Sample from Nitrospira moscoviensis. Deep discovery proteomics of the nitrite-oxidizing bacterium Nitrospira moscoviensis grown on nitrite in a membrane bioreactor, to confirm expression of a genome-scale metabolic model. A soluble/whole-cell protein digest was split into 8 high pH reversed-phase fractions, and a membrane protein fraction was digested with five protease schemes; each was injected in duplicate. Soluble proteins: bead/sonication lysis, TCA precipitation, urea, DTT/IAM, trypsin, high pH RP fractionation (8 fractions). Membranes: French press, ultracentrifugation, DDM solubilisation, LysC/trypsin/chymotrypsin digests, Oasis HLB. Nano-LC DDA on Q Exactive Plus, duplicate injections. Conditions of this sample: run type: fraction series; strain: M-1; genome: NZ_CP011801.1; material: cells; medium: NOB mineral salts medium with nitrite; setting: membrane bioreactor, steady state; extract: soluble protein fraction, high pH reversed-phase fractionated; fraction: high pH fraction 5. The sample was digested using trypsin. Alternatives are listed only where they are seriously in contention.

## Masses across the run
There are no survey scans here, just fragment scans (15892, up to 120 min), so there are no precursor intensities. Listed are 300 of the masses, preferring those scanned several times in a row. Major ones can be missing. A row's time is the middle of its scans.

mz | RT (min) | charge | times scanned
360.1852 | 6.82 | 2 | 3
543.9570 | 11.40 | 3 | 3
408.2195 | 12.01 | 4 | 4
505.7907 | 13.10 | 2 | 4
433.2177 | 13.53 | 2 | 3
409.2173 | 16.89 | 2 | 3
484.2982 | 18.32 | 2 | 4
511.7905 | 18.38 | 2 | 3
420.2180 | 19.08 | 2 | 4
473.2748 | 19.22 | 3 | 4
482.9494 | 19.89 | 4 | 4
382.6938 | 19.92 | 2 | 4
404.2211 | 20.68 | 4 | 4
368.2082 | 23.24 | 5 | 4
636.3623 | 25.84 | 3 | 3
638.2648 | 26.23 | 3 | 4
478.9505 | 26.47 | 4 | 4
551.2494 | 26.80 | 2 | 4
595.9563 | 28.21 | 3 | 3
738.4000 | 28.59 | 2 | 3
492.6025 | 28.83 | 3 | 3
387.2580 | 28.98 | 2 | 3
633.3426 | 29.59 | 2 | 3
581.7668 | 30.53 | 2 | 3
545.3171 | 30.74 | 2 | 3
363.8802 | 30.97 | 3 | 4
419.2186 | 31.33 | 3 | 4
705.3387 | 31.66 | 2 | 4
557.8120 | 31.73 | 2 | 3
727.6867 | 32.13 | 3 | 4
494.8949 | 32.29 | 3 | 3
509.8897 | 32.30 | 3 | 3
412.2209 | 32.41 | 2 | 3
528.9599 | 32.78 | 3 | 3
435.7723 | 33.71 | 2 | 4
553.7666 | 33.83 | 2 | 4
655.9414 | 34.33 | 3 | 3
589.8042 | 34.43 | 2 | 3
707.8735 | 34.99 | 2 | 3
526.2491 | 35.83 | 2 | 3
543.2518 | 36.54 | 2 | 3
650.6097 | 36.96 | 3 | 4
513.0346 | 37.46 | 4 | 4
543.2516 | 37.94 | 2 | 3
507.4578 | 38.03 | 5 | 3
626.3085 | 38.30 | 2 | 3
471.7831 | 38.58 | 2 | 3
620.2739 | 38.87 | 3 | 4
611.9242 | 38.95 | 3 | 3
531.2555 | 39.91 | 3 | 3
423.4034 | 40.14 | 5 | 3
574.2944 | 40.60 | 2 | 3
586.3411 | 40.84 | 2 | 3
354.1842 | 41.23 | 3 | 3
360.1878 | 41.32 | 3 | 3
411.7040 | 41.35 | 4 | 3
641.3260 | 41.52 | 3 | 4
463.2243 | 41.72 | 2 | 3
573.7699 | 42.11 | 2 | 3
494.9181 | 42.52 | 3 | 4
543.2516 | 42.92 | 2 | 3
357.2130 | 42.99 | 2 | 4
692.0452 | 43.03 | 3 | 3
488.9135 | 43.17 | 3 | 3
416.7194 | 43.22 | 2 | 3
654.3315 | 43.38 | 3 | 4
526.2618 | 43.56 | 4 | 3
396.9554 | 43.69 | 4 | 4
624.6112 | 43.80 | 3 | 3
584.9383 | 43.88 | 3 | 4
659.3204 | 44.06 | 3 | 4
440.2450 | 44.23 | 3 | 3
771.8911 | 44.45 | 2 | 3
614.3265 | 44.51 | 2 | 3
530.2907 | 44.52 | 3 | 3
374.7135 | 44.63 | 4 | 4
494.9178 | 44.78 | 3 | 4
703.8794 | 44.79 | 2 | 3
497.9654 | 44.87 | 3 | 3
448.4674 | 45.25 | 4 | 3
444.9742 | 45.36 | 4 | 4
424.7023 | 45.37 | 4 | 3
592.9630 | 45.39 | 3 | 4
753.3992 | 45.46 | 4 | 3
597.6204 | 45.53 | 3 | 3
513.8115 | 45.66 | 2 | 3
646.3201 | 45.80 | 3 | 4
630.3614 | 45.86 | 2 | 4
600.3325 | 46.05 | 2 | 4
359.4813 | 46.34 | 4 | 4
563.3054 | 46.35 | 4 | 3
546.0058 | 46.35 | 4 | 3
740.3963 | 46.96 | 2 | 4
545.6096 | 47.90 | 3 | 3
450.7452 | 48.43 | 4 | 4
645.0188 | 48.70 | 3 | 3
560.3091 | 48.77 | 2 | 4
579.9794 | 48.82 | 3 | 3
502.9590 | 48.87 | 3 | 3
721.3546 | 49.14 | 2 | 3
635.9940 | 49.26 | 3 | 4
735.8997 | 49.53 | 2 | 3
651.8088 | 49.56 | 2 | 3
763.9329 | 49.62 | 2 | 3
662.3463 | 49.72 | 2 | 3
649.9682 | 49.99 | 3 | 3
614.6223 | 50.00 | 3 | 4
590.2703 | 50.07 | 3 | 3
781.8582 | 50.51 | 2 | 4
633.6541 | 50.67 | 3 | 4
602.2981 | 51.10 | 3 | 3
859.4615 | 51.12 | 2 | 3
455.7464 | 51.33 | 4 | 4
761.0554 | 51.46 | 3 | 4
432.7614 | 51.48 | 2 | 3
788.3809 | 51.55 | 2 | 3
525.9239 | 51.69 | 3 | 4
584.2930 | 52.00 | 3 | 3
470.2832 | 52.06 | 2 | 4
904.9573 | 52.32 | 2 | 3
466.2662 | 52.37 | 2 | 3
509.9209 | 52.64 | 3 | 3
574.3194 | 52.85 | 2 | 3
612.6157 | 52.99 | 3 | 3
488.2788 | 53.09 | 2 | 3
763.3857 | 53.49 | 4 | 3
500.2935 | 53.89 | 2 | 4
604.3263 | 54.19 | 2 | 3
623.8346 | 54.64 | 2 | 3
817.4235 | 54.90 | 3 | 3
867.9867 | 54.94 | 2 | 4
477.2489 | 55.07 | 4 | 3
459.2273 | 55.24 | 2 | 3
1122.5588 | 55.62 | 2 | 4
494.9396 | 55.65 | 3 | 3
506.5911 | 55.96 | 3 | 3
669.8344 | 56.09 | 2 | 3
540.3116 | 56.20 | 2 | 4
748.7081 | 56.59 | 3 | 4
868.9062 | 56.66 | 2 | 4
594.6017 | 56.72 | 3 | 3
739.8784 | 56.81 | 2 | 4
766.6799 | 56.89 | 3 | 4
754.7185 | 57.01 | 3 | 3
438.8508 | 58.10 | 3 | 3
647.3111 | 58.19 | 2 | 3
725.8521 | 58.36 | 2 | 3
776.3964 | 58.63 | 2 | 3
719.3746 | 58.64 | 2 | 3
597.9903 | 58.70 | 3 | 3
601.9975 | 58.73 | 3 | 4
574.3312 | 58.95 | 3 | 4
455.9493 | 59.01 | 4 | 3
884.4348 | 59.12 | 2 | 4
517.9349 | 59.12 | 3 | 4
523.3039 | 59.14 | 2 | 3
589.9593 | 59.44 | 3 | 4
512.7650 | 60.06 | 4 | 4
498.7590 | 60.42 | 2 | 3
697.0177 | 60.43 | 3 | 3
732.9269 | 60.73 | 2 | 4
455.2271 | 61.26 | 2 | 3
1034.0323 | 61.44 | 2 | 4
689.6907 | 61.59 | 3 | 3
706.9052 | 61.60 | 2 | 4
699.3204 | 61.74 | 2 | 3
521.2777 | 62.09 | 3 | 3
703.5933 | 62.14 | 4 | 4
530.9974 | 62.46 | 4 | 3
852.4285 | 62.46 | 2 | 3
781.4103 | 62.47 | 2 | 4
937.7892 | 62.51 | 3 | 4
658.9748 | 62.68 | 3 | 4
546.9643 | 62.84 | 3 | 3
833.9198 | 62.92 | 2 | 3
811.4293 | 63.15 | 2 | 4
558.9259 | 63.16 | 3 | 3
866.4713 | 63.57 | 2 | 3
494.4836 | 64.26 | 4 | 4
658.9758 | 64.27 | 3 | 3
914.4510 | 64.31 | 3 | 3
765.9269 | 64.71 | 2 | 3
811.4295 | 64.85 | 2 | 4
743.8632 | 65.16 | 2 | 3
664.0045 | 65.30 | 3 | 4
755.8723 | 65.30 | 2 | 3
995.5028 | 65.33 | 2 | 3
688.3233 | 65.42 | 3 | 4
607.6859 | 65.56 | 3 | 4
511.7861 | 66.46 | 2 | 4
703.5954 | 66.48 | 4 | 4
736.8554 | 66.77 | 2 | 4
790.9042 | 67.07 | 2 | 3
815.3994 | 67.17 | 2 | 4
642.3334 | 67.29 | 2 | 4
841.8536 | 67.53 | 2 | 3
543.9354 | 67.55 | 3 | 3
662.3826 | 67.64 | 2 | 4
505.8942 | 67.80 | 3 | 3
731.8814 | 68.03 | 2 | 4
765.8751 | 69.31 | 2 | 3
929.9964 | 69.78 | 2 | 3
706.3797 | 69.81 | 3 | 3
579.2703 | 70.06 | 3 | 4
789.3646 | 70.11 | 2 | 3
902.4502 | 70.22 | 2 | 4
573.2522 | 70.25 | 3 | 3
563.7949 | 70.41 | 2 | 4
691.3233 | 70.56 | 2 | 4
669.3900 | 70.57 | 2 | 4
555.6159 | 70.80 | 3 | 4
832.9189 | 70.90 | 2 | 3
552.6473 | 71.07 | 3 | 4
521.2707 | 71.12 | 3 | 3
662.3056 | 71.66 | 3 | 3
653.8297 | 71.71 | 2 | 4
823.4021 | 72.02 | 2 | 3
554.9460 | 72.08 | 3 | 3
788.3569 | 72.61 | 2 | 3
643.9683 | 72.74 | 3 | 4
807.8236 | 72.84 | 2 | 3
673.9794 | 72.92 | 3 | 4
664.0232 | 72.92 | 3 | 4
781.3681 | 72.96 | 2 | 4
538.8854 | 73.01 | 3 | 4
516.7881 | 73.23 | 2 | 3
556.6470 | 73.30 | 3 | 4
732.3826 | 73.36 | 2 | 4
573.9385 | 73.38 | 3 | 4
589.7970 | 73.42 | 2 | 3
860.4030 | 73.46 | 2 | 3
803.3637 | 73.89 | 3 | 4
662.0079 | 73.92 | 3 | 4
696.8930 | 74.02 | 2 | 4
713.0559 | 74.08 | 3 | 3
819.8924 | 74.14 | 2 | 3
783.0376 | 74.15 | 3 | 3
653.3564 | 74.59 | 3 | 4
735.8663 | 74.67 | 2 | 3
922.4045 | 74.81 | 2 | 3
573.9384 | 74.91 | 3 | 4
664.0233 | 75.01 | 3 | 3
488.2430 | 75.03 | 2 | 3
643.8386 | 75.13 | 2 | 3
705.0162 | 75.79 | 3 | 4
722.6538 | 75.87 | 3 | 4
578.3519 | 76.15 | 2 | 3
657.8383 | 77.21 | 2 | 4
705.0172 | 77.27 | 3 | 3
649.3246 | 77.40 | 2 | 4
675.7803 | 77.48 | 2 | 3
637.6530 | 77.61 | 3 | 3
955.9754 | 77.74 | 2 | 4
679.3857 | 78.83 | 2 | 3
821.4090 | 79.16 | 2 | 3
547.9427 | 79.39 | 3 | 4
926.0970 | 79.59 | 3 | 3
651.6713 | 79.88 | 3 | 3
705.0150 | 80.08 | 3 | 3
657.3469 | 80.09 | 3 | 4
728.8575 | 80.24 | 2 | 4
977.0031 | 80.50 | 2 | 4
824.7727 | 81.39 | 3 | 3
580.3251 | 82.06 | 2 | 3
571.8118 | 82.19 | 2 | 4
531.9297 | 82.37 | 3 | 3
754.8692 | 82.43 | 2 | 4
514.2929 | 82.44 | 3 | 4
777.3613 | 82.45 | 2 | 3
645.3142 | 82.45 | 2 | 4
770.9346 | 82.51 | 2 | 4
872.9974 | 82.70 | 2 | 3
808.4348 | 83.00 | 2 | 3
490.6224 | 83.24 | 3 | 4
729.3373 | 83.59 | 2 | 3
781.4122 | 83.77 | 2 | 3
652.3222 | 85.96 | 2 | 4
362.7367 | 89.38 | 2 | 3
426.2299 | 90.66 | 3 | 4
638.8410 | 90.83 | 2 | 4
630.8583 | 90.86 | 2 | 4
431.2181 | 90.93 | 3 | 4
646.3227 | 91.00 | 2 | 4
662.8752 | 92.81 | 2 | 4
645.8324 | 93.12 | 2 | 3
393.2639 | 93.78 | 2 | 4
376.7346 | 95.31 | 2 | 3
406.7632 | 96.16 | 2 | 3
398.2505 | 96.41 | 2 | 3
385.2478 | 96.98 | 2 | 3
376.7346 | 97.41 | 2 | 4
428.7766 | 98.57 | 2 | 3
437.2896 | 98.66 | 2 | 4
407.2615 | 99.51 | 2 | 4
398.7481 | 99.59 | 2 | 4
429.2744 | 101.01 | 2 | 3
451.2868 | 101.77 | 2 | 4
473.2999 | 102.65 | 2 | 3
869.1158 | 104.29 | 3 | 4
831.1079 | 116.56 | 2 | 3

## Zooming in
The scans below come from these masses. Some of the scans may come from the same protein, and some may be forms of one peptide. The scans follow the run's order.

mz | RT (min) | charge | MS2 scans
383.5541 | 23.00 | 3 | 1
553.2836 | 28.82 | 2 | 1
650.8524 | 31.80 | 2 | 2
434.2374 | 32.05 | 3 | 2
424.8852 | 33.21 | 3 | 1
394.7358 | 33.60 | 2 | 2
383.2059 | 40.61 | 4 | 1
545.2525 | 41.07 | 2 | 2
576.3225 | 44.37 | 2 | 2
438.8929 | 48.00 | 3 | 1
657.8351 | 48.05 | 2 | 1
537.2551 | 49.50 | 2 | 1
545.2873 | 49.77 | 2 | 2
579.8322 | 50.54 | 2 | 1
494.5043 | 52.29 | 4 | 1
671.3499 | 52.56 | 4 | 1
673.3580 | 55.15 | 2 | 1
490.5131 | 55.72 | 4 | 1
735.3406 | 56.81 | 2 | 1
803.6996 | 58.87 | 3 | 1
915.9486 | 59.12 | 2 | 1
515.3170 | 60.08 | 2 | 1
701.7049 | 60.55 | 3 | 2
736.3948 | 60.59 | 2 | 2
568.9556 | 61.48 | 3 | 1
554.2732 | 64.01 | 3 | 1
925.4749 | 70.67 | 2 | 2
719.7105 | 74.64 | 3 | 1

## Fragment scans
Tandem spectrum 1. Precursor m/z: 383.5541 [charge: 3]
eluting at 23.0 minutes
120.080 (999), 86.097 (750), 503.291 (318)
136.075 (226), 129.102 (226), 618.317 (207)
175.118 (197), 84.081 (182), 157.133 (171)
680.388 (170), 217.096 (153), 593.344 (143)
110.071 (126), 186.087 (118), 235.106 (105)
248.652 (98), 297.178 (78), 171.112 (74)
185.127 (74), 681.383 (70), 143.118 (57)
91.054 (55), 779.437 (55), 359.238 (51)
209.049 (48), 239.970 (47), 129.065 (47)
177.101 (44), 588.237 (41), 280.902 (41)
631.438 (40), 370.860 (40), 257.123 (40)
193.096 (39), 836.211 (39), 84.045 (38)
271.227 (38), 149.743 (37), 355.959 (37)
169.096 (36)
Assigned peaks:
86.097: Imm-L/I
175.118: y1+
157.133: a2+
680.388: y6+
593.344: y5+
110.071: Imm-H
186.087: internal-AGG
248.652: y4++
297.178: y5++
185.127: b2+
359.238: y3+
257.123: internal-AGGA
Leading candidate: LAGGAVSPHALR
Reliability: near certain, 99%
Source protein: Tyrosine recombinase XerC (xerC, A0A0K2G7R0)

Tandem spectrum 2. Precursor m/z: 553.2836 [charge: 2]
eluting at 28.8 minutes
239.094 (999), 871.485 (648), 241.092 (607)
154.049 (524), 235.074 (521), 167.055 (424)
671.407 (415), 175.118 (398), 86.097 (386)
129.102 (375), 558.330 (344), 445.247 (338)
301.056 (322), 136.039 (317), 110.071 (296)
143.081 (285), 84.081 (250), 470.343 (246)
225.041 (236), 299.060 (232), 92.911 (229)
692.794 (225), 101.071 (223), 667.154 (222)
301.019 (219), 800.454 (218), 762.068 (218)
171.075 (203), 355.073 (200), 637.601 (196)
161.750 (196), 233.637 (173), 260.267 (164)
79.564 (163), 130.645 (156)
Assigned peaks:
871.485: y8+
235.074: b2+
671.407: y6+
175.118: y1+
86.097: Imm-L/I
558.330: y5+
445.247: y4+
800.454: y7+
171.075: b2-CH4SO+
Leading candidate: SM(ox)AELLAAQR
Reliability: near certain, 99%
Source protein: Putative DNA polymerase IV, family X (N-terminal) (NITMOv2_3557, A0A0K2GGJ0)

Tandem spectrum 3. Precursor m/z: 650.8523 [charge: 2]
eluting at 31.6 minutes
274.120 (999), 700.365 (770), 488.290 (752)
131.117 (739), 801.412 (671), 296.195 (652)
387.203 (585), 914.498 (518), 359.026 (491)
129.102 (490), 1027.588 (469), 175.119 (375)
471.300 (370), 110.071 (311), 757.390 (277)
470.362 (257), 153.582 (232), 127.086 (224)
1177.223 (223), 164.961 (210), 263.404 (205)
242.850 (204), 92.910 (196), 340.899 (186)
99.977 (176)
Assigned peaks:
274.120: b2+
700.365: y6+
488.290: y4+
801.412: y7+
387.203: b3+
914.498: y8+
1027.588: y9+
175.119: y1+
Leading candidate: LC(cam)LITPDGQKR
Reliability: near certain, 99%
Source protein: Protein TolB (tolB, A0A0K2GGW8)

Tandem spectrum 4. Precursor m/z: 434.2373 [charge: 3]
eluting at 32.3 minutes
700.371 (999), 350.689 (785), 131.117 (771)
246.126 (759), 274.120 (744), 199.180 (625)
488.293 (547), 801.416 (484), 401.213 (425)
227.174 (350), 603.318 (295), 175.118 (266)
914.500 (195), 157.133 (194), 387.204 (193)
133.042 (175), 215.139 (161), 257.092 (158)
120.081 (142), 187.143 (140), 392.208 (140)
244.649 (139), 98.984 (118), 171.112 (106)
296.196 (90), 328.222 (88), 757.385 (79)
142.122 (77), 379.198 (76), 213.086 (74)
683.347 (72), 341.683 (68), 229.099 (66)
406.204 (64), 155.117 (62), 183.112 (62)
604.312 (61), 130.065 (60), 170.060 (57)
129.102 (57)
The same neutral mass as scan 3, in a different charge state. Recurring here: scan 3's b2+, b3+, y1+, y4+, y6+, y7+ and y8+.
Assigned peaks:
700.371: y6+
350.689: y6++
246.126: a2+
274.120: b2+
199.180: internal-LI-CO
488.293: y4+
801.416: y7+
401.213: y7++
227.174: internal-LI
603.318: y5+
175.118: y1+
914.500: y8+
387.204: b3+
133.042: Imm-C(cam)
215.139: internal-IT
187.143: internal-IT-CO
392.208: y7-H2O++
244.649: y4++
328.222: internal-LIT
213.086: internal-PD
683.347: y6-NH3+
341.683: y6-H2O++
Leading candidate: LC(cam)LITPDGQKR
Reliability: near certain, 99%
Source protein: Protein TolB (tolB, A0A0K2GGW8)

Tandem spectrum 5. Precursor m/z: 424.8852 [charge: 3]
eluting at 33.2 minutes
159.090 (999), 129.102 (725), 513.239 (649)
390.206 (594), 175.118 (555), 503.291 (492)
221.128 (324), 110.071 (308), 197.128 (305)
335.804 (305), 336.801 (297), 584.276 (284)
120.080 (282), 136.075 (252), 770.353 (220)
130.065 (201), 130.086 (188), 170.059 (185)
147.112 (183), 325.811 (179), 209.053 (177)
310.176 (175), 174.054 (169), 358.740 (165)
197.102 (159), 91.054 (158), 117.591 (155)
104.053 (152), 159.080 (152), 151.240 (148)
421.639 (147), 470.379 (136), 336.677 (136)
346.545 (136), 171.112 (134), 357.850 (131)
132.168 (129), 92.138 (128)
Assigned peaks:
159.090: Imm-W
513.239: b5+
390.206: y3+
175.118: y1+
503.291: y4+
584.276: b6+
770.353: b7+
197.102: b2-NH3+
336.677: y5-NH3++
Leading candidate: GRPSDAWLTNR
Reliability: near certain, 99%
Source protein: Putative Transposon Tn7 transposition protein TnsB (NITMOv2_0119, A0A0K2GJK8)

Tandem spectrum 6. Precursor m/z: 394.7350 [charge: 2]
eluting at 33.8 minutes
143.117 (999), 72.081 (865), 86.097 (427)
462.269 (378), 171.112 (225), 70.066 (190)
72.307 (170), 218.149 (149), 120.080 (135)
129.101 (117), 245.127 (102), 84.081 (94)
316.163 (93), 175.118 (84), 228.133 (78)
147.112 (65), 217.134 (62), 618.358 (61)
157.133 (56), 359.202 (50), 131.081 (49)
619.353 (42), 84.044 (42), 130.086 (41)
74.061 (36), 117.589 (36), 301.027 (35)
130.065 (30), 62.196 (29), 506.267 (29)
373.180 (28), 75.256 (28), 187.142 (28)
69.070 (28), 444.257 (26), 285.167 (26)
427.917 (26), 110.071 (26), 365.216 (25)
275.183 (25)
Assigned peaks:
143.117: a2+
72.081: Imm-V
462.269: y4+
171.112: b2+
70.066: Imm-P
218.149: y2+
120.080: Imm-F
129.101: y1-H2O+
245.127: internal-PF
84.081: Imm-K-NH3
316.163: internal-PFA
228.133: b3+
147.112: y1+
217.134: internal-PF-CO
618.358: y6+
130.086: y1-NH3+
444.257: y4-H2O+
365.216: y3+
Leading candidate: AVGVPFAK
Reliability: near certain, 99%
Source protein: Phosphatidylserine decarboxylase proenzyme (psd, A0A0K2G8J0)

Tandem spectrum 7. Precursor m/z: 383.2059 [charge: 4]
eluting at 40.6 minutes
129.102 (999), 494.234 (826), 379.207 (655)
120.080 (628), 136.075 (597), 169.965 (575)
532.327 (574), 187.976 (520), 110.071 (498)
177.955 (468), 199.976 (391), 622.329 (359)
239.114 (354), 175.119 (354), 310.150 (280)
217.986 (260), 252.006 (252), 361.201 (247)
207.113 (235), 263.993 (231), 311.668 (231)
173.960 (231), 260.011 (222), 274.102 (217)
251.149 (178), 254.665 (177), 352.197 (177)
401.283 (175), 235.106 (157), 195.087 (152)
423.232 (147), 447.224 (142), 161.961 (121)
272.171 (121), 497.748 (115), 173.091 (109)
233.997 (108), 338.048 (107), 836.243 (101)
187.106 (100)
Assigned peaks:
494.234: y4+
379.207: y3+
120.080: Imm-F
110.071: Imm-H
622.329: y5+
175.119: y1+
310.150: b3+
361.201: y6++
311.668: y5++
274.102: internal-TGD
352.197: y6-H2O++
423.232: b4+
447.224: y8++
497.748: y9++
173.091: b2+
Leading candidate: ATHLLTGDVKDFGR
Reliability: near certain, 99%
Source protein: Putative PIN domain protein (NITMOv2_3141, A0A0K2GF04)

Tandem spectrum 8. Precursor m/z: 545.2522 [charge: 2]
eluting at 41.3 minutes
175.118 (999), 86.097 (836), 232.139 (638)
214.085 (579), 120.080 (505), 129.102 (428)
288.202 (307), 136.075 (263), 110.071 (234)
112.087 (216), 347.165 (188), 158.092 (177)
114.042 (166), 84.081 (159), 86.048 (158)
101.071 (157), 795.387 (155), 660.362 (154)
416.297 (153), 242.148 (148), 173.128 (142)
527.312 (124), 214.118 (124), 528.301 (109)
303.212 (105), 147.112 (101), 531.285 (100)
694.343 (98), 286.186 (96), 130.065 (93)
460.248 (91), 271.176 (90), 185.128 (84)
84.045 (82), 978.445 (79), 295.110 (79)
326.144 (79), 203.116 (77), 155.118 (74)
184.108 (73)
Assigned peaks:
175.118: y1+
86.097: Imm-L/I
232.139: y2+
120.080: Imm-F
136.075: Imm-Y
112.087: Imm-R-NH3
347.165: y3+
158.092: y1-NH3+
795.387: y7+
531.285: y5+
694.343: y6+
460.248: y4+
185.128: internal-AI
295.110: b2+
Leading candidate: FM(ox)TYAIN(deam)GR
Reliability: near certain, 99%
Source protein: Aspartate 1-decarboxylase (panD, A0A0K2GFT2)

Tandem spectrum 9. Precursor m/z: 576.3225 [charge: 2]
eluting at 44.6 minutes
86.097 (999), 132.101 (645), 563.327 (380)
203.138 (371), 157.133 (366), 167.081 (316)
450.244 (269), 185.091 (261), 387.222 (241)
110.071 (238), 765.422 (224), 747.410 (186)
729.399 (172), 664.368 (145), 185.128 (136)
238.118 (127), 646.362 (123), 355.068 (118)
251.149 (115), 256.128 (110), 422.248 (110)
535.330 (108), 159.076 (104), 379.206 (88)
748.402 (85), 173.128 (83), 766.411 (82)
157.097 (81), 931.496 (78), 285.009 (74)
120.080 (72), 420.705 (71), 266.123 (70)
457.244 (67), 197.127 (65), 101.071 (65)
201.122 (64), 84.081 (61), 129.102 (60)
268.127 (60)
Assigned peaks:
86.097: Imm-L/I
132.101: y1+
563.327: b5+
203.138: y2+
157.133: a2+
167.081: internal-PS-H2O
450.244: b4+
185.091: internal-PS
387.222: y4+
110.071: Imm-H
765.422: b7+
747.410: b7-H2O+
664.368: b6+
185.128: b2+
238.118: internal-PSA-H2O
646.362: b6-H2O+
251.149: internal-HL
256.128: internal-PSA
422.248: a4+
535.330: a5+
159.076: internal-SA
379.206: internal-IQH
748.402: b7-NH3+
157.097: internal-PS-CO
931.496: b9-H2O+
266.123: internal-QH
101.071: Imm-Q
Leading candidate: AIQHLTTPSAL
Reliability: near certain, 99%
Source protein: Putative DNA polymerase IV, family X (N-terminal) (NITMOv2_3557, A0A0K2GGJ0)

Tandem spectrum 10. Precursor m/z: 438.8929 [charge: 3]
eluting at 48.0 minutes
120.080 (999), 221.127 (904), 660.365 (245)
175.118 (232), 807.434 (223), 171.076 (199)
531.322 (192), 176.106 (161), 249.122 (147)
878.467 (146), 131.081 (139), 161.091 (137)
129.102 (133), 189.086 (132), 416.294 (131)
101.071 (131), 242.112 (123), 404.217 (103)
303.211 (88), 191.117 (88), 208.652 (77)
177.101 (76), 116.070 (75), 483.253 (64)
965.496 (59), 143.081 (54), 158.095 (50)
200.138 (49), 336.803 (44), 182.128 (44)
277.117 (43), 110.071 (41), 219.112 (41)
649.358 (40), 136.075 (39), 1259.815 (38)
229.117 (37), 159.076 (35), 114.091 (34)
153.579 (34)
Assigned peaks:
120.080: Imm-F
221.127: a2+
660.365: y5+
175.118: y1+
807.434: y6+
171.076: internal-TS-H2O
531.322: y4+
249.122: b2+
878.467: y7+
131.081: internal-SA-CO
161.091: internal-TS-CO
189.086: internal-TS
416.294: y3+
404.217: y6++
303.211: y2+
191.117: internal-AF-CO
208.652: y3++
483.253: y8++
965.496: y8+
200.138: y3-NH3++
277.117: internal-FE
219.112: internal-AF
229.117: internal-DI
159.076: internal-SA
Leading candidate: TFTSAFEDIKR
Reliability: near certain, 99%
Source protein: Putative Transposon Tn7 transposition protein TnsB (NITMOv2_0119, A0A0K2GJK8)

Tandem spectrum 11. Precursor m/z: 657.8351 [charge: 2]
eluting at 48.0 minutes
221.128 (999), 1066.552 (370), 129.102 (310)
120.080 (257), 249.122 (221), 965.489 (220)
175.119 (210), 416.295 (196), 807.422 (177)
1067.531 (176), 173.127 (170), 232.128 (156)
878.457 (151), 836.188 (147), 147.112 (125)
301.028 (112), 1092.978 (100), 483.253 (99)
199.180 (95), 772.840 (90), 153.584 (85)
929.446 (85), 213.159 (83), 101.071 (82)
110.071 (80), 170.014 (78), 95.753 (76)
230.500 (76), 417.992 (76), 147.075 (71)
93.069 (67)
Same neutral mass as scan 10, in a different charge state and at about the same time. The peaks in common include scan 10's b2+, y1+, y3+, y6+, y7+, y8+ and y8++.
Assigned peaks:
221.128: a2+
1066.552: y9+
120.080: Imm-F
249.122: b2+
965.489: y8+
175.119: y1+
416.295: y3+
807.422: y6+
878.457: y7+
483.253: y8++
Leading candidate: TFTSAFEDIKR
Reliability: near certain, 99%
Source protein: Putative Transposon Tn7 transposition protein TnsB (NITMOv2_0119, A0A0K2GJK8)

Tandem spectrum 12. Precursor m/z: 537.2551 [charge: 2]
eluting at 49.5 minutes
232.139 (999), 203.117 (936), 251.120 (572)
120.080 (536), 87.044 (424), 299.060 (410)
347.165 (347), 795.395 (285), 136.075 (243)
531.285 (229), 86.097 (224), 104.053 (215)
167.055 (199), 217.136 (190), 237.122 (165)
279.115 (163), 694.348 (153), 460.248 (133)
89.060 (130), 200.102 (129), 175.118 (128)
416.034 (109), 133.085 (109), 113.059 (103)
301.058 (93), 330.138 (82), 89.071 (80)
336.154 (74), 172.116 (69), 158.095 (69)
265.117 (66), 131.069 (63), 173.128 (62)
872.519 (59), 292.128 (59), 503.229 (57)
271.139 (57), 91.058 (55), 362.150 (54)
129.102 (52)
Against scan 8, the neutral mass is about 15.99 Da lighter. Shared peaks include scan 8's y1+, y2+, y3+, y4+, y5+, y6+ and y7+. Moved by the same mass: that scan's b2+ to 279.115.
Assigned peaks:
232.139: y2+
251.120: a2+
120.080: Imm-F
347.165: y3+
795.395: y7+
136.075: Imm-Y
531.285: y5+
86.097: Imm-L/I
104.053: Imm-M
237.122: internal-TY-CO
279.115: b2+
694.348: y6+
460.248: y4+
175.118: y1+
330.138: y3-NH3+
336.154: internal-TYA
265.117: internal-TY
362.150: b3-H2O+
Leading candidate: FMTYAIN(deam)GR
Reliability: near certain, 99%
Source protein: Aspartate 1-decarboxylase (panD, A0A0K2GFT2)

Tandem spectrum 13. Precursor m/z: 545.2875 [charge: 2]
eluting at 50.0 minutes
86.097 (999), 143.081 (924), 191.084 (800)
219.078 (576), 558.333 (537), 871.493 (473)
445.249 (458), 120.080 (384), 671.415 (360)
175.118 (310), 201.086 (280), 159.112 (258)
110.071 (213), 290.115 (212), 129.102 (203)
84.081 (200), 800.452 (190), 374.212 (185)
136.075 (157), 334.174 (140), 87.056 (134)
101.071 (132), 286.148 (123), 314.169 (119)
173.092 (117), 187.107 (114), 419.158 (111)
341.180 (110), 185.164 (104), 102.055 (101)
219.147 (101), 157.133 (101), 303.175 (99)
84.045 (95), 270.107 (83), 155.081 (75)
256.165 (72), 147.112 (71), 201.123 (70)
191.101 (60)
Against scan 2, this peptide measures about 15.99 Da lighter. Shared peaks include scan 2's y1+, y4+, y5+, y6+, y7+ and y8+. Moved by the same mass: scan 2's b2+ to 219.078.
Assigned peaks:
86.097: Imm-L/I
143.081: internal-AA
191.084: a2+
219.078: b2+
558.333: y5+
871.493: y8+
445.249: y4+
671.415: y6+
175.118: y1+
201.086: internal-AE
290.115: b3+
800.452: y7+
374.212: y3+
101.071: Imm-Q
286.148: y2-NH3+
314.169: internal-AEL
173.092: internal-AE-CO
419.158: b4+
102.055: Imm-E
303.175: y2+
84.045: Imm-E-H2O
256.165: internal-LAA
Leading candidate: SMAELLAAQR
Reliability: near certain, 99%
Source protein: Putative DNA polymerase IV, family X (N-terminal) (NITMOv2_3557, A0A0K2GGJ0)

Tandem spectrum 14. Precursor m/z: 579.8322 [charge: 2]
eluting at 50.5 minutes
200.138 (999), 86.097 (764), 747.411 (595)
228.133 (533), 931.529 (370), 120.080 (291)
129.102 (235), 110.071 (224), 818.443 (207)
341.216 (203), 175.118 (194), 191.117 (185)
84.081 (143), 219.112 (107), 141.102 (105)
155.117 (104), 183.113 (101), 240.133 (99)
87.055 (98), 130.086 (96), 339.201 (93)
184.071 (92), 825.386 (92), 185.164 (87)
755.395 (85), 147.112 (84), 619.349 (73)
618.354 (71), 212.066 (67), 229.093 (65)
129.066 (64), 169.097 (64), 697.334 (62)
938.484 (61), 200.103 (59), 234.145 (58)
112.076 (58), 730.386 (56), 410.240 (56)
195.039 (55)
Assigned peaks:
200.138: a2+
86.097: Imm-L/I
747.411: y7+
228.133: b2+
931.529: y9+
818.443: y8+
341.216: b3+
175.118: y1+
141.102: internal-AP-CO
240.133: internal-APA
87.055: a1+
339.201: internal-PAAV
169.097: internal-AP
730.386: y7-NH3+
410.240: internal-PAAVA
Leading candidate: NILAPAAVAYR
Reliability: very likely, 90%
Source protein: Uncharacterized protein (NITMOv2_4145, A0A0K2GIT5)

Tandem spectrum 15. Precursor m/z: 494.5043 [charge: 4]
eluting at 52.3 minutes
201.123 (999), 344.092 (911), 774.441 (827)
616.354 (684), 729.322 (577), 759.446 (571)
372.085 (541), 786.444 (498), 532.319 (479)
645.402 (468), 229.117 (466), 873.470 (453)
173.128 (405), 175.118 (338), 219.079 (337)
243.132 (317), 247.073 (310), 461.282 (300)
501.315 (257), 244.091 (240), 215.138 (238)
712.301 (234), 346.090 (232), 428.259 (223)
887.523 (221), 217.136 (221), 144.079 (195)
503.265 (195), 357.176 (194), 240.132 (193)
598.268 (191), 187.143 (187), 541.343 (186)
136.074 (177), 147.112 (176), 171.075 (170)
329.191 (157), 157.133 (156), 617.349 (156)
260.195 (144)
Assigned peaks:
774.441: y7+
729.322: b6+
532.319: y5+
645.402: y6+
175.118: y1+
461.282: y4+
712.301: b6-NH3+
887.523: y8+
357.176: internal-QDI
Leading candidate: NRNTQDIDMIELATGKR
Reliability: very likely, 90%
Source protein: Protein TolB (tolB, A0A0K2GGW8)

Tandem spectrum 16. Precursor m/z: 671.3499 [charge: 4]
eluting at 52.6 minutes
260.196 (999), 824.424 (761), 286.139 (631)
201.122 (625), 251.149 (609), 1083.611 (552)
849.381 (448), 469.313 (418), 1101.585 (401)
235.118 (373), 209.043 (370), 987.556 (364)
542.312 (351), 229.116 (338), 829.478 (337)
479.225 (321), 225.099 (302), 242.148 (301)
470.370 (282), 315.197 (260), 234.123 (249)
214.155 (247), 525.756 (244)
Assigned peaks:
260.196: y2+
286.139: b3+
1083.611: y10+
542.312: y10++
Leading candidate: GLDLQVVYHSHPHDPARPSVTDIK as its M+1 isotope
Reliability: toss-up, 60%
Lower-ranked matches: something else - toss-up, 40%
Source protein: MPN domain-containing protein (NITMOv2_2403, A0A0K2GCZ1), if the peptide is right

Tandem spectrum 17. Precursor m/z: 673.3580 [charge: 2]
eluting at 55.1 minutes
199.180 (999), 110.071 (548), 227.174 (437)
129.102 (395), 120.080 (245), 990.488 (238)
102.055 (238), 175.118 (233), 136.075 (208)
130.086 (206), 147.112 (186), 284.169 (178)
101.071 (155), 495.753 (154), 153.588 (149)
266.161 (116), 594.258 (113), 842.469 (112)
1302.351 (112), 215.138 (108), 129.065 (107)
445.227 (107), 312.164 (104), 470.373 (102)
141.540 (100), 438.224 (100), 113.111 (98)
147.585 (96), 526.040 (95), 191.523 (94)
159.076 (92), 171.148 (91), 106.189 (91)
Assigned peaks:
199.180: a2+
110.071: Imm-H
227.174: b2+
129.102: y1-H2O+
120.080: Imm-F
990.488: y8+
102.055: Imm-E
136.075: Imm-Y
130.086: y1-NH3+
147.112: y1+
284.169: y2+
495.753: y8++
266.161: y2-H2O+
438.224: y7-H2O++
Leading candidate: IIEPEGYFLHK
Reliability: very likely, 90%
Source protein: Glycoside hydrolase 15-related protein (NITMOv2_4215, A0A0K2GIA9)

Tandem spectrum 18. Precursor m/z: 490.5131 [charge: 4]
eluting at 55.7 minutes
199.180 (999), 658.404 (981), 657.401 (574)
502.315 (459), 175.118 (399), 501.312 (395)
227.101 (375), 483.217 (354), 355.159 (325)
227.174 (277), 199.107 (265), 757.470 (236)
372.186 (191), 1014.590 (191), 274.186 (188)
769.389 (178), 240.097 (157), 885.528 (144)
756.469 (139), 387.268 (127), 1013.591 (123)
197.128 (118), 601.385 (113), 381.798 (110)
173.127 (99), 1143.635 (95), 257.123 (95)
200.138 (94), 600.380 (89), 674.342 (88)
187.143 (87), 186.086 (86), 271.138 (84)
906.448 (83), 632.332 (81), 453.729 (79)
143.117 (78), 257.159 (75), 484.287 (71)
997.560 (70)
Assigned peaks:
175.118: y1+
769.389: y6+
674.342: y11++
906.448: y7+
632.332: y5+
453.729: y7++
Leading candidate: QIAVTVDNVLHHQDLTR
Reliability: very likely, 90%
Source protein: HyfR-type DNA-binding transcriptional activator (Modular protein) (NITMOv2_0435, A0A0K2G7B6)
Looks chimeric with: LIPEQQVGVNIVR, charge 3, m/z 488.95; its peaks: b2+ 227.174, y2+ 274.186, y3+ 387.268, y4+ 501.312, y5+ 600.380, y6+ 657.401, y7+ 756.469

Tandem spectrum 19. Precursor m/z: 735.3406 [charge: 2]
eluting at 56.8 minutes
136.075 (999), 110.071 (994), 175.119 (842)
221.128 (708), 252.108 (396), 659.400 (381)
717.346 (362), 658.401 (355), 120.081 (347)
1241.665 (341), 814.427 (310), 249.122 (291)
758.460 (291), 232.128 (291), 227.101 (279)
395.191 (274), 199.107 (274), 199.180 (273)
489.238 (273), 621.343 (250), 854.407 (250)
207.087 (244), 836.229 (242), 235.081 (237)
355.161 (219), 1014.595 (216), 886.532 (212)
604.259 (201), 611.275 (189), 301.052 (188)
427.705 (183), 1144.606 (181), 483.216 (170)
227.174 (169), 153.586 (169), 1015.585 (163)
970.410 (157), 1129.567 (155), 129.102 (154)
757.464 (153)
Assigned peaks:
136.075: Imm-Y
110.071: Imm-H
175.119: y1+
221.128: a2+
717.346: y6+
120.081: Imm-F
249.122: b2+
489.238: y4+
854.407: y7+
604.259: y5+
611.275: y10++
427.705: y7++
Leading candidate: TFYGFHLDAQDR
Reliability: near certain, 99%
Source protein: Uncharacterized protein (NITMOv2_4145, A0A0K2GIT5)

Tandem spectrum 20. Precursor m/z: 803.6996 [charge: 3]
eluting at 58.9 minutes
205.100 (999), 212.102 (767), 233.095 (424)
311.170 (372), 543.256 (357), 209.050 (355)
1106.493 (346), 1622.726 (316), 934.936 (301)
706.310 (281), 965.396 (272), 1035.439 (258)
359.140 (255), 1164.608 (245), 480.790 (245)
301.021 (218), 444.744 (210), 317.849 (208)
Assigned peaks: -
Leading candidate: no confident match

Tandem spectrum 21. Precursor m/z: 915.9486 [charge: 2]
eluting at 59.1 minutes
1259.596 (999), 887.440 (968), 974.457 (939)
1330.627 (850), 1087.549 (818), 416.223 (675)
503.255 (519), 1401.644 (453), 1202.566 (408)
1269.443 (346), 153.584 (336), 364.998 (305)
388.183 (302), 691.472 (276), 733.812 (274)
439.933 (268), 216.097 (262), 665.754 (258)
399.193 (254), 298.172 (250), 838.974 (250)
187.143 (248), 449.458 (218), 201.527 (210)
Assigned peaks:
1259.596: y12+
887.440: y8+
974.457: y9+
1330.627: y13+
1087.549: y10+
416.223: y4+
503.255: y5+
1202.566: y11+
388.183: internal-TTNA
216.097: internal-TN
399.193: y4-NH3+
298.172: b3-H2O+
187.143: a2+
Leading candidate: LTTNAAGDLSPTWSPSGR
Reliability: very likely, 90%
Source protein: Protein TolB (tolB, A0A0K2GGW8)

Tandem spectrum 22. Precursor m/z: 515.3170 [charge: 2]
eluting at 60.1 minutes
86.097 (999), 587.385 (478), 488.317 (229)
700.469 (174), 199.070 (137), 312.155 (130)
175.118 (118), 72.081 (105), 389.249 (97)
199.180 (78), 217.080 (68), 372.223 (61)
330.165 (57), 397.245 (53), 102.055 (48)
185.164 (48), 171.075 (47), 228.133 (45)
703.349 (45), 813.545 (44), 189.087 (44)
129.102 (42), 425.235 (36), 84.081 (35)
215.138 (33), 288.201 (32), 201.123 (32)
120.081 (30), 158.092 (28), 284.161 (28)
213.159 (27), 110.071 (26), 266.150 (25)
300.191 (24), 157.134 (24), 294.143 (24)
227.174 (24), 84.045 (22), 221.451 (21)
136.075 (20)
Assigned peaks:
86.097: Imm-L/I
587.385: y5+
488.317: y4+
700.469: y6+
199.070: b2-H2O+
312.155: b3-H2O+
175.118: y1+
72.081: Imm-V
389.249: y3+
199.180: internal-LI-CO
217.080: b2+
372.223: y3-NH3+
330.165: b3+
102.055: a1+
185.164: internal-IV-CO
813.545: y7+
189.087: a2+
425.235: b4-H2O+
215.138: internal-TL
288.201: y2+
201.123: internal-SL
158.092: y1-NH3+
213.159: internal-IV
300.191: internal-VVT
227.174: internal-LI
84.045: Imm-E-H2O
Leading candidate: ESLIVVTLR
Reliability: near certain, 99%
Source protein: Putative Regulatory protein, FmdB family (NITMOv2_3832, A0A0K2GH04)

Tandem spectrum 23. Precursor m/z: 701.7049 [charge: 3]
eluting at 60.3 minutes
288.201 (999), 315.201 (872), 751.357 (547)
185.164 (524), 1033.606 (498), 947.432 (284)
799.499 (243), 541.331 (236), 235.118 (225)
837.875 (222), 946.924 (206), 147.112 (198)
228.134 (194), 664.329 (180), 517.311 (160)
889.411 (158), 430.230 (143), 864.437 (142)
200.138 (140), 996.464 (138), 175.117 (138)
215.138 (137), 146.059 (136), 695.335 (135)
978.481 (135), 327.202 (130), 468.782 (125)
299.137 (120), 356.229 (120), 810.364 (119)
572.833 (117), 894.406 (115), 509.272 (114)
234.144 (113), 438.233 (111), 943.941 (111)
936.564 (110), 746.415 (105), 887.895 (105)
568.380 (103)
Assigned peaks:
315.201: y3+
751.357: y7+
147.112: y1+
664.329: y6+
430.230: y4+
864.437: y8+
200.138: y2-H2O+
978.481: y9+
327.202: internal-NIV
356.229: b3+
568.380: b5+
Leading candidate: IKNIVATEGAQNLSSFDPAK
Reliability: very likely, 90%
Source protein: MPN domain-containing protein (NITMOv2_2403, A0A0K2GCZ1)

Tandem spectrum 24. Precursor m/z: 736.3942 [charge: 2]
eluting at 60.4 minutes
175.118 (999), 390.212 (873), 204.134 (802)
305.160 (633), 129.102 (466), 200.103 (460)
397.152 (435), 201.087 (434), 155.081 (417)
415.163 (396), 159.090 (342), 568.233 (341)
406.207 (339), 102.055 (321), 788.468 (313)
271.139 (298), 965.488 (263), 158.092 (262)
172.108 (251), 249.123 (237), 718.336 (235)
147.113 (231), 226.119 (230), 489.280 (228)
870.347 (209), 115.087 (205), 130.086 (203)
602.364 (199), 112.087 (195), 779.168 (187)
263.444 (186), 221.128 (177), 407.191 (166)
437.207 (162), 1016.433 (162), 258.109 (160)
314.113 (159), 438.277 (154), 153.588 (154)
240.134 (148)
Assigned peaks:
390.212: y3+
204.134: y2+
129.102: y1-H2O+
200.103: b2+
159.090: Imm-W
568.233: b6-NH3+
102.055: Imm-E
788.468: y7+
271.139: b3+
172.108: a2+
147.113: y1+
489.280: y4+
130.086: y1-NH3+
602.364: y5+
Leading candidate: QAAEQGVSVIVWGK
Reliability: near certain, 99%
Source protein: Protein TolB (tolB, A0A0K2GGW8)

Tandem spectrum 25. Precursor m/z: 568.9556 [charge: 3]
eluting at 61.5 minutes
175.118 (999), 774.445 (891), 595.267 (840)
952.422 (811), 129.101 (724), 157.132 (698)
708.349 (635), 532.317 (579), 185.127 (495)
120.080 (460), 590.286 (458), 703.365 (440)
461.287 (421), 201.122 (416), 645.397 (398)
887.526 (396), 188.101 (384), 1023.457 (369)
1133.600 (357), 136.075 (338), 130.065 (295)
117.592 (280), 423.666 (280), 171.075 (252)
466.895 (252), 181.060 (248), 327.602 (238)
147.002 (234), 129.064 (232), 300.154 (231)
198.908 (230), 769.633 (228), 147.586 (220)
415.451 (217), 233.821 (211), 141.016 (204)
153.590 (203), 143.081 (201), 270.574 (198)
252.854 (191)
Relative to scan 15, the neutral mass is about 270.14 Da lighter. Shared peaks include scan 15's y1+, y4+, y5+, y6+, y7+ and y8+.
Assigned peaks:
175.118: y1+
774.445: y7+
532.317: y5+
461.287: y4+
645.397: y6+
887.526: y8+
188.101: a2+
1133.600: y10+
Leading candidate: NTQDIDMIELATGKR
Reliability: near certain, 99%
Source protein: Protein TolB (tolB, A0A0K2GGW8)
Looks chimeric with: LADELSAMMR, charge 2, m/z 568.77; its peaks: b2+ 185.127, b3+ 300.154, y5+ 595.267, y6+ 708.349, y8+ 952.422, y9+ 1023.457

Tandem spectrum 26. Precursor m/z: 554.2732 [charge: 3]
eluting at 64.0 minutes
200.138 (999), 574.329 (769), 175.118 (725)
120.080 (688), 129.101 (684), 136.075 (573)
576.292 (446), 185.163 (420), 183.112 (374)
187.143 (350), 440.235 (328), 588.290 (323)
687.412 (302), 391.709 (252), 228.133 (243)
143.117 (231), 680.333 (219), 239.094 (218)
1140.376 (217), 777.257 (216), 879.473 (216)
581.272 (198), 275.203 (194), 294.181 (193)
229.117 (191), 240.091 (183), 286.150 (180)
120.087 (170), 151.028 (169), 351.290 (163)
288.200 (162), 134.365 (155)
Assigned peaks:
175.118: y1+
136.075: Imm-Y
576.292: y5+
680.333: b7+
581.272: b6+
286.150: y2-NH3+
Leading candidate: HDGSALVLYEAAMQR
Reliability: likely, 75%
Lower-ranked matches: something else - long shot, 25%
Source protein: HyfR-type DNA-binding transcriptional activator (Modular protein) (NITMOv2_0435, A0A0K2G7B6), if the peptide is right

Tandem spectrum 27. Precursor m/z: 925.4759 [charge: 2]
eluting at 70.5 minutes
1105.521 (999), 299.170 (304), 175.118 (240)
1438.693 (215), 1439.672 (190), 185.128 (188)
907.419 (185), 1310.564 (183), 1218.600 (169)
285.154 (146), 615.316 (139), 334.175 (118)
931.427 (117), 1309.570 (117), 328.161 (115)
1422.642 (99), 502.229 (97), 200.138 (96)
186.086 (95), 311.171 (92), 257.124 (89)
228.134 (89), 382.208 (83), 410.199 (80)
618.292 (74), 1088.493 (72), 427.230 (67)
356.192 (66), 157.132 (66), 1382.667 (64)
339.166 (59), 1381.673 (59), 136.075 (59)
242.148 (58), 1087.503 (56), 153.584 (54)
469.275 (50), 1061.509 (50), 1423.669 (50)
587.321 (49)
Assigned peaks:
1105.521: y10+
299.170: b3+
175.118: y1+
1438.693: y13+
185.128: b2+
907.419: y8+
1218.600: y11+
285.154: internal-NIG
615.316: b6-NH3+
334.175: internal-IGY
200.138: internal-NI-CO
186.086: internal-AN
228.134: internal-NI
1088.493: y10-NH3+
356.192: internal-ANIG
157.132: a2+
1382.667: y12+ M+1
1381.673: y12+
136.075: Imm-Y
1087.503: y10-H2O+
469.275: b5+
Leading candidate: LANIGYLPTPSQAYADR
Reliability: near certain, 99%
Source protein: Lipoprotein (NITMOv2_1259, A0A0K2GAQ7)

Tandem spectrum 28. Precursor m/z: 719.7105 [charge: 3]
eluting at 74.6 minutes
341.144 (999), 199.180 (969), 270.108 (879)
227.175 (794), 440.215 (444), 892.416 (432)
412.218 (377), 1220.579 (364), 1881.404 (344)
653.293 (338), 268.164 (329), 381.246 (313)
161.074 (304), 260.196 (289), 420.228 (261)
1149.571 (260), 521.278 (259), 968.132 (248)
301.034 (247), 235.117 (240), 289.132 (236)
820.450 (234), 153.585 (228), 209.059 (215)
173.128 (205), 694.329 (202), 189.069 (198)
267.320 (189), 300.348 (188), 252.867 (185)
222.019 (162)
Assigned peaks:
341.144: internal-PGDA
199.180: a2+
270.108: internal-PGD
227.175: b2+
440.215: internal-PGDAV
892.416: y7+
1220.579: y11+
381.246: b4-H2O+
260.196: y2+
420.228: y3+
1149.571: y10+
521.278: y4+
820.450: b9-H2O+
Leading candidate: ILATVPGDAVAGTVEQNTC(cam)KL
Reliability: very likely, 90%
Source protein: Putative Leu/Ile/Val-binding protein, periplasmic-binding component of ABC transport system (NITMOv2_0197, A0A0K2G7P8)

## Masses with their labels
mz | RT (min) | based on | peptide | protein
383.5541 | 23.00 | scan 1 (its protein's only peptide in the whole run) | LAGGAVSPHALR | xerC (rests on one peptide)
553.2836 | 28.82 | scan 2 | SM(ox)AELLAAQR | Putative DNA polymerase IV, family X (N-terminal) (A0A0K2GGJ0)
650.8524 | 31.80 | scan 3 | LC(cam)LITPDGQKR | tolB
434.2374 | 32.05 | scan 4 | LC(cam)LITPDGQKR | tolB
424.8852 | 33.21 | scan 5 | GRPSDAWLTNR | Putative Transposon Tn7 transposition protein TnsB (A0A0K2GJK8)
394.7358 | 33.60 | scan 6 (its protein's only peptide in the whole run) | AVGVPFAK | psd (rests on one peptide)
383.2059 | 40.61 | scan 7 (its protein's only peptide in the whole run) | ATHLLTGDVKDFGR | Putative PIN domain protein (A0A0K2GF04) (rests on one peptide)
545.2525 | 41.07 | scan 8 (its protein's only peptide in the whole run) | FM(ox)TYAIN(deam)GR | panD (rests on one peptide)
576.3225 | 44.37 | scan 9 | AIQHLTTPSAL | Putative DNA polymerase IV, family X (N-terminal) (A0A0K2GGJ0)
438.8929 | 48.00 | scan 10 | TFTSAFEDIKR | Putative Transposon Tn7 transposition protein TnsB (A0A0K2GJK8)
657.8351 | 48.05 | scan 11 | TFTSAFEDIKR | Putative Transposon Tn7 transposition protein TnsB (A0A0K2GJK8)
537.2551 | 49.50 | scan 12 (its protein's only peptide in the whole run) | FMTYAIN(deam)GR | panD (rests on one peptide)
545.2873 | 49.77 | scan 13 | SMAELLAAQR | Putative DNA polymerase IV, family X (N-terminal) (A0A0K2GGJ0)
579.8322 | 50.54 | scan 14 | NILAPAAVAYR | Uncharacterized protein (A0A0K2GIT5)
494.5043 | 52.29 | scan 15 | NRNTQDIDMIELATGKR | tolB
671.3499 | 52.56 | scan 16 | GLDLQVVYHSHPHDPARPSVTDIK as its M+1 isotope (uncertain) | MPN domain-containing protein (A0A0K2GCZ1), if the peptide is right
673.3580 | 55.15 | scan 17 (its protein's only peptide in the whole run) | IIEPEGYFLHK | Glycoside hydrolase 15-related protein (A0A0K2GIA9) (rests on one peptide)
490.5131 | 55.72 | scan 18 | QIAVTVDNVLHHQDLTR | HyfR-type DNA-binding transcriptional activator (Modular protein) (A0A0K2G7B6)
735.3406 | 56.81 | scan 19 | TFYGFHLDAQDR | Uncharacterized protein (A0A0K2GIT5)
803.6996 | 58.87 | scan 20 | unassigned | -
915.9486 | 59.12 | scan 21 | LTTNAAGDLSPTWSPSGR | tolB
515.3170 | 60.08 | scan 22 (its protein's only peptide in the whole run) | ESLIVVTLR | Putative Regulatory protein, FmdB family (A0A0K2GH04) (rests on one peptide)
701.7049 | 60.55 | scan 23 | IKNIVATEGAQNLSSFDPAK | MPN domain-containing protein (A0A0K2GCZ1)
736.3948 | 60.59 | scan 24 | QAAEQGVSVIVWGK | tolB
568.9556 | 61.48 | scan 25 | NTQDIDMIELATGKR | tolB
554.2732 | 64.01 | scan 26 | HDGSALVLYEAAMQR (uncertain) | HyfR-type DNA-binding transcriptional activator (Modular protein) (A0A0K2G7B6), if the peptide is right
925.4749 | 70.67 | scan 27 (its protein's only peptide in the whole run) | LANIGYLPTPSQAYADR | Lipoprotein (A0A0K2GAQ7) (rests on one peptide)
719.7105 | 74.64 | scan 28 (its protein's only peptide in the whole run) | ILATVPGDAVAGTVEQNTC(cam)KL | Putative Leu/Ile/Val-binding protein, periplasmic-binding component of ABC transport system (A0A0K2G7P8) (rests on one peptide)

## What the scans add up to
- Scans 2, 9 and 13: 2 peptides of Putative DNA polymerase IV, family X (N-terminal) (NITMOv2_3557, A0A0K2GGJ0). These scans cover residues 20-29 and 152-162 of its 162 residues.
- Scans 3, 4, 15, 21, 24 and 25: 5 peptides of Protein TolB (tolB, A0A0K2GGW8). These scans cover residues 99-112, 230-246, 293-310 and 369-379 of its 442 residues.
- Scans 5, 10 and 11: 2 peptides of Putative Transposon Tn7 transposition protein TnsB (NITMOv2_0119, A0A0K2GJK8). These scans cover residues 173-183 and 212-222 of its 729 residues.
- Scans 14 and 19: 2 peptides of Uncharacterized protein (NITMOv2_4145, A0A0K2GIT5). These scans cover residues 268-278 and 396-407 of its 458 residues.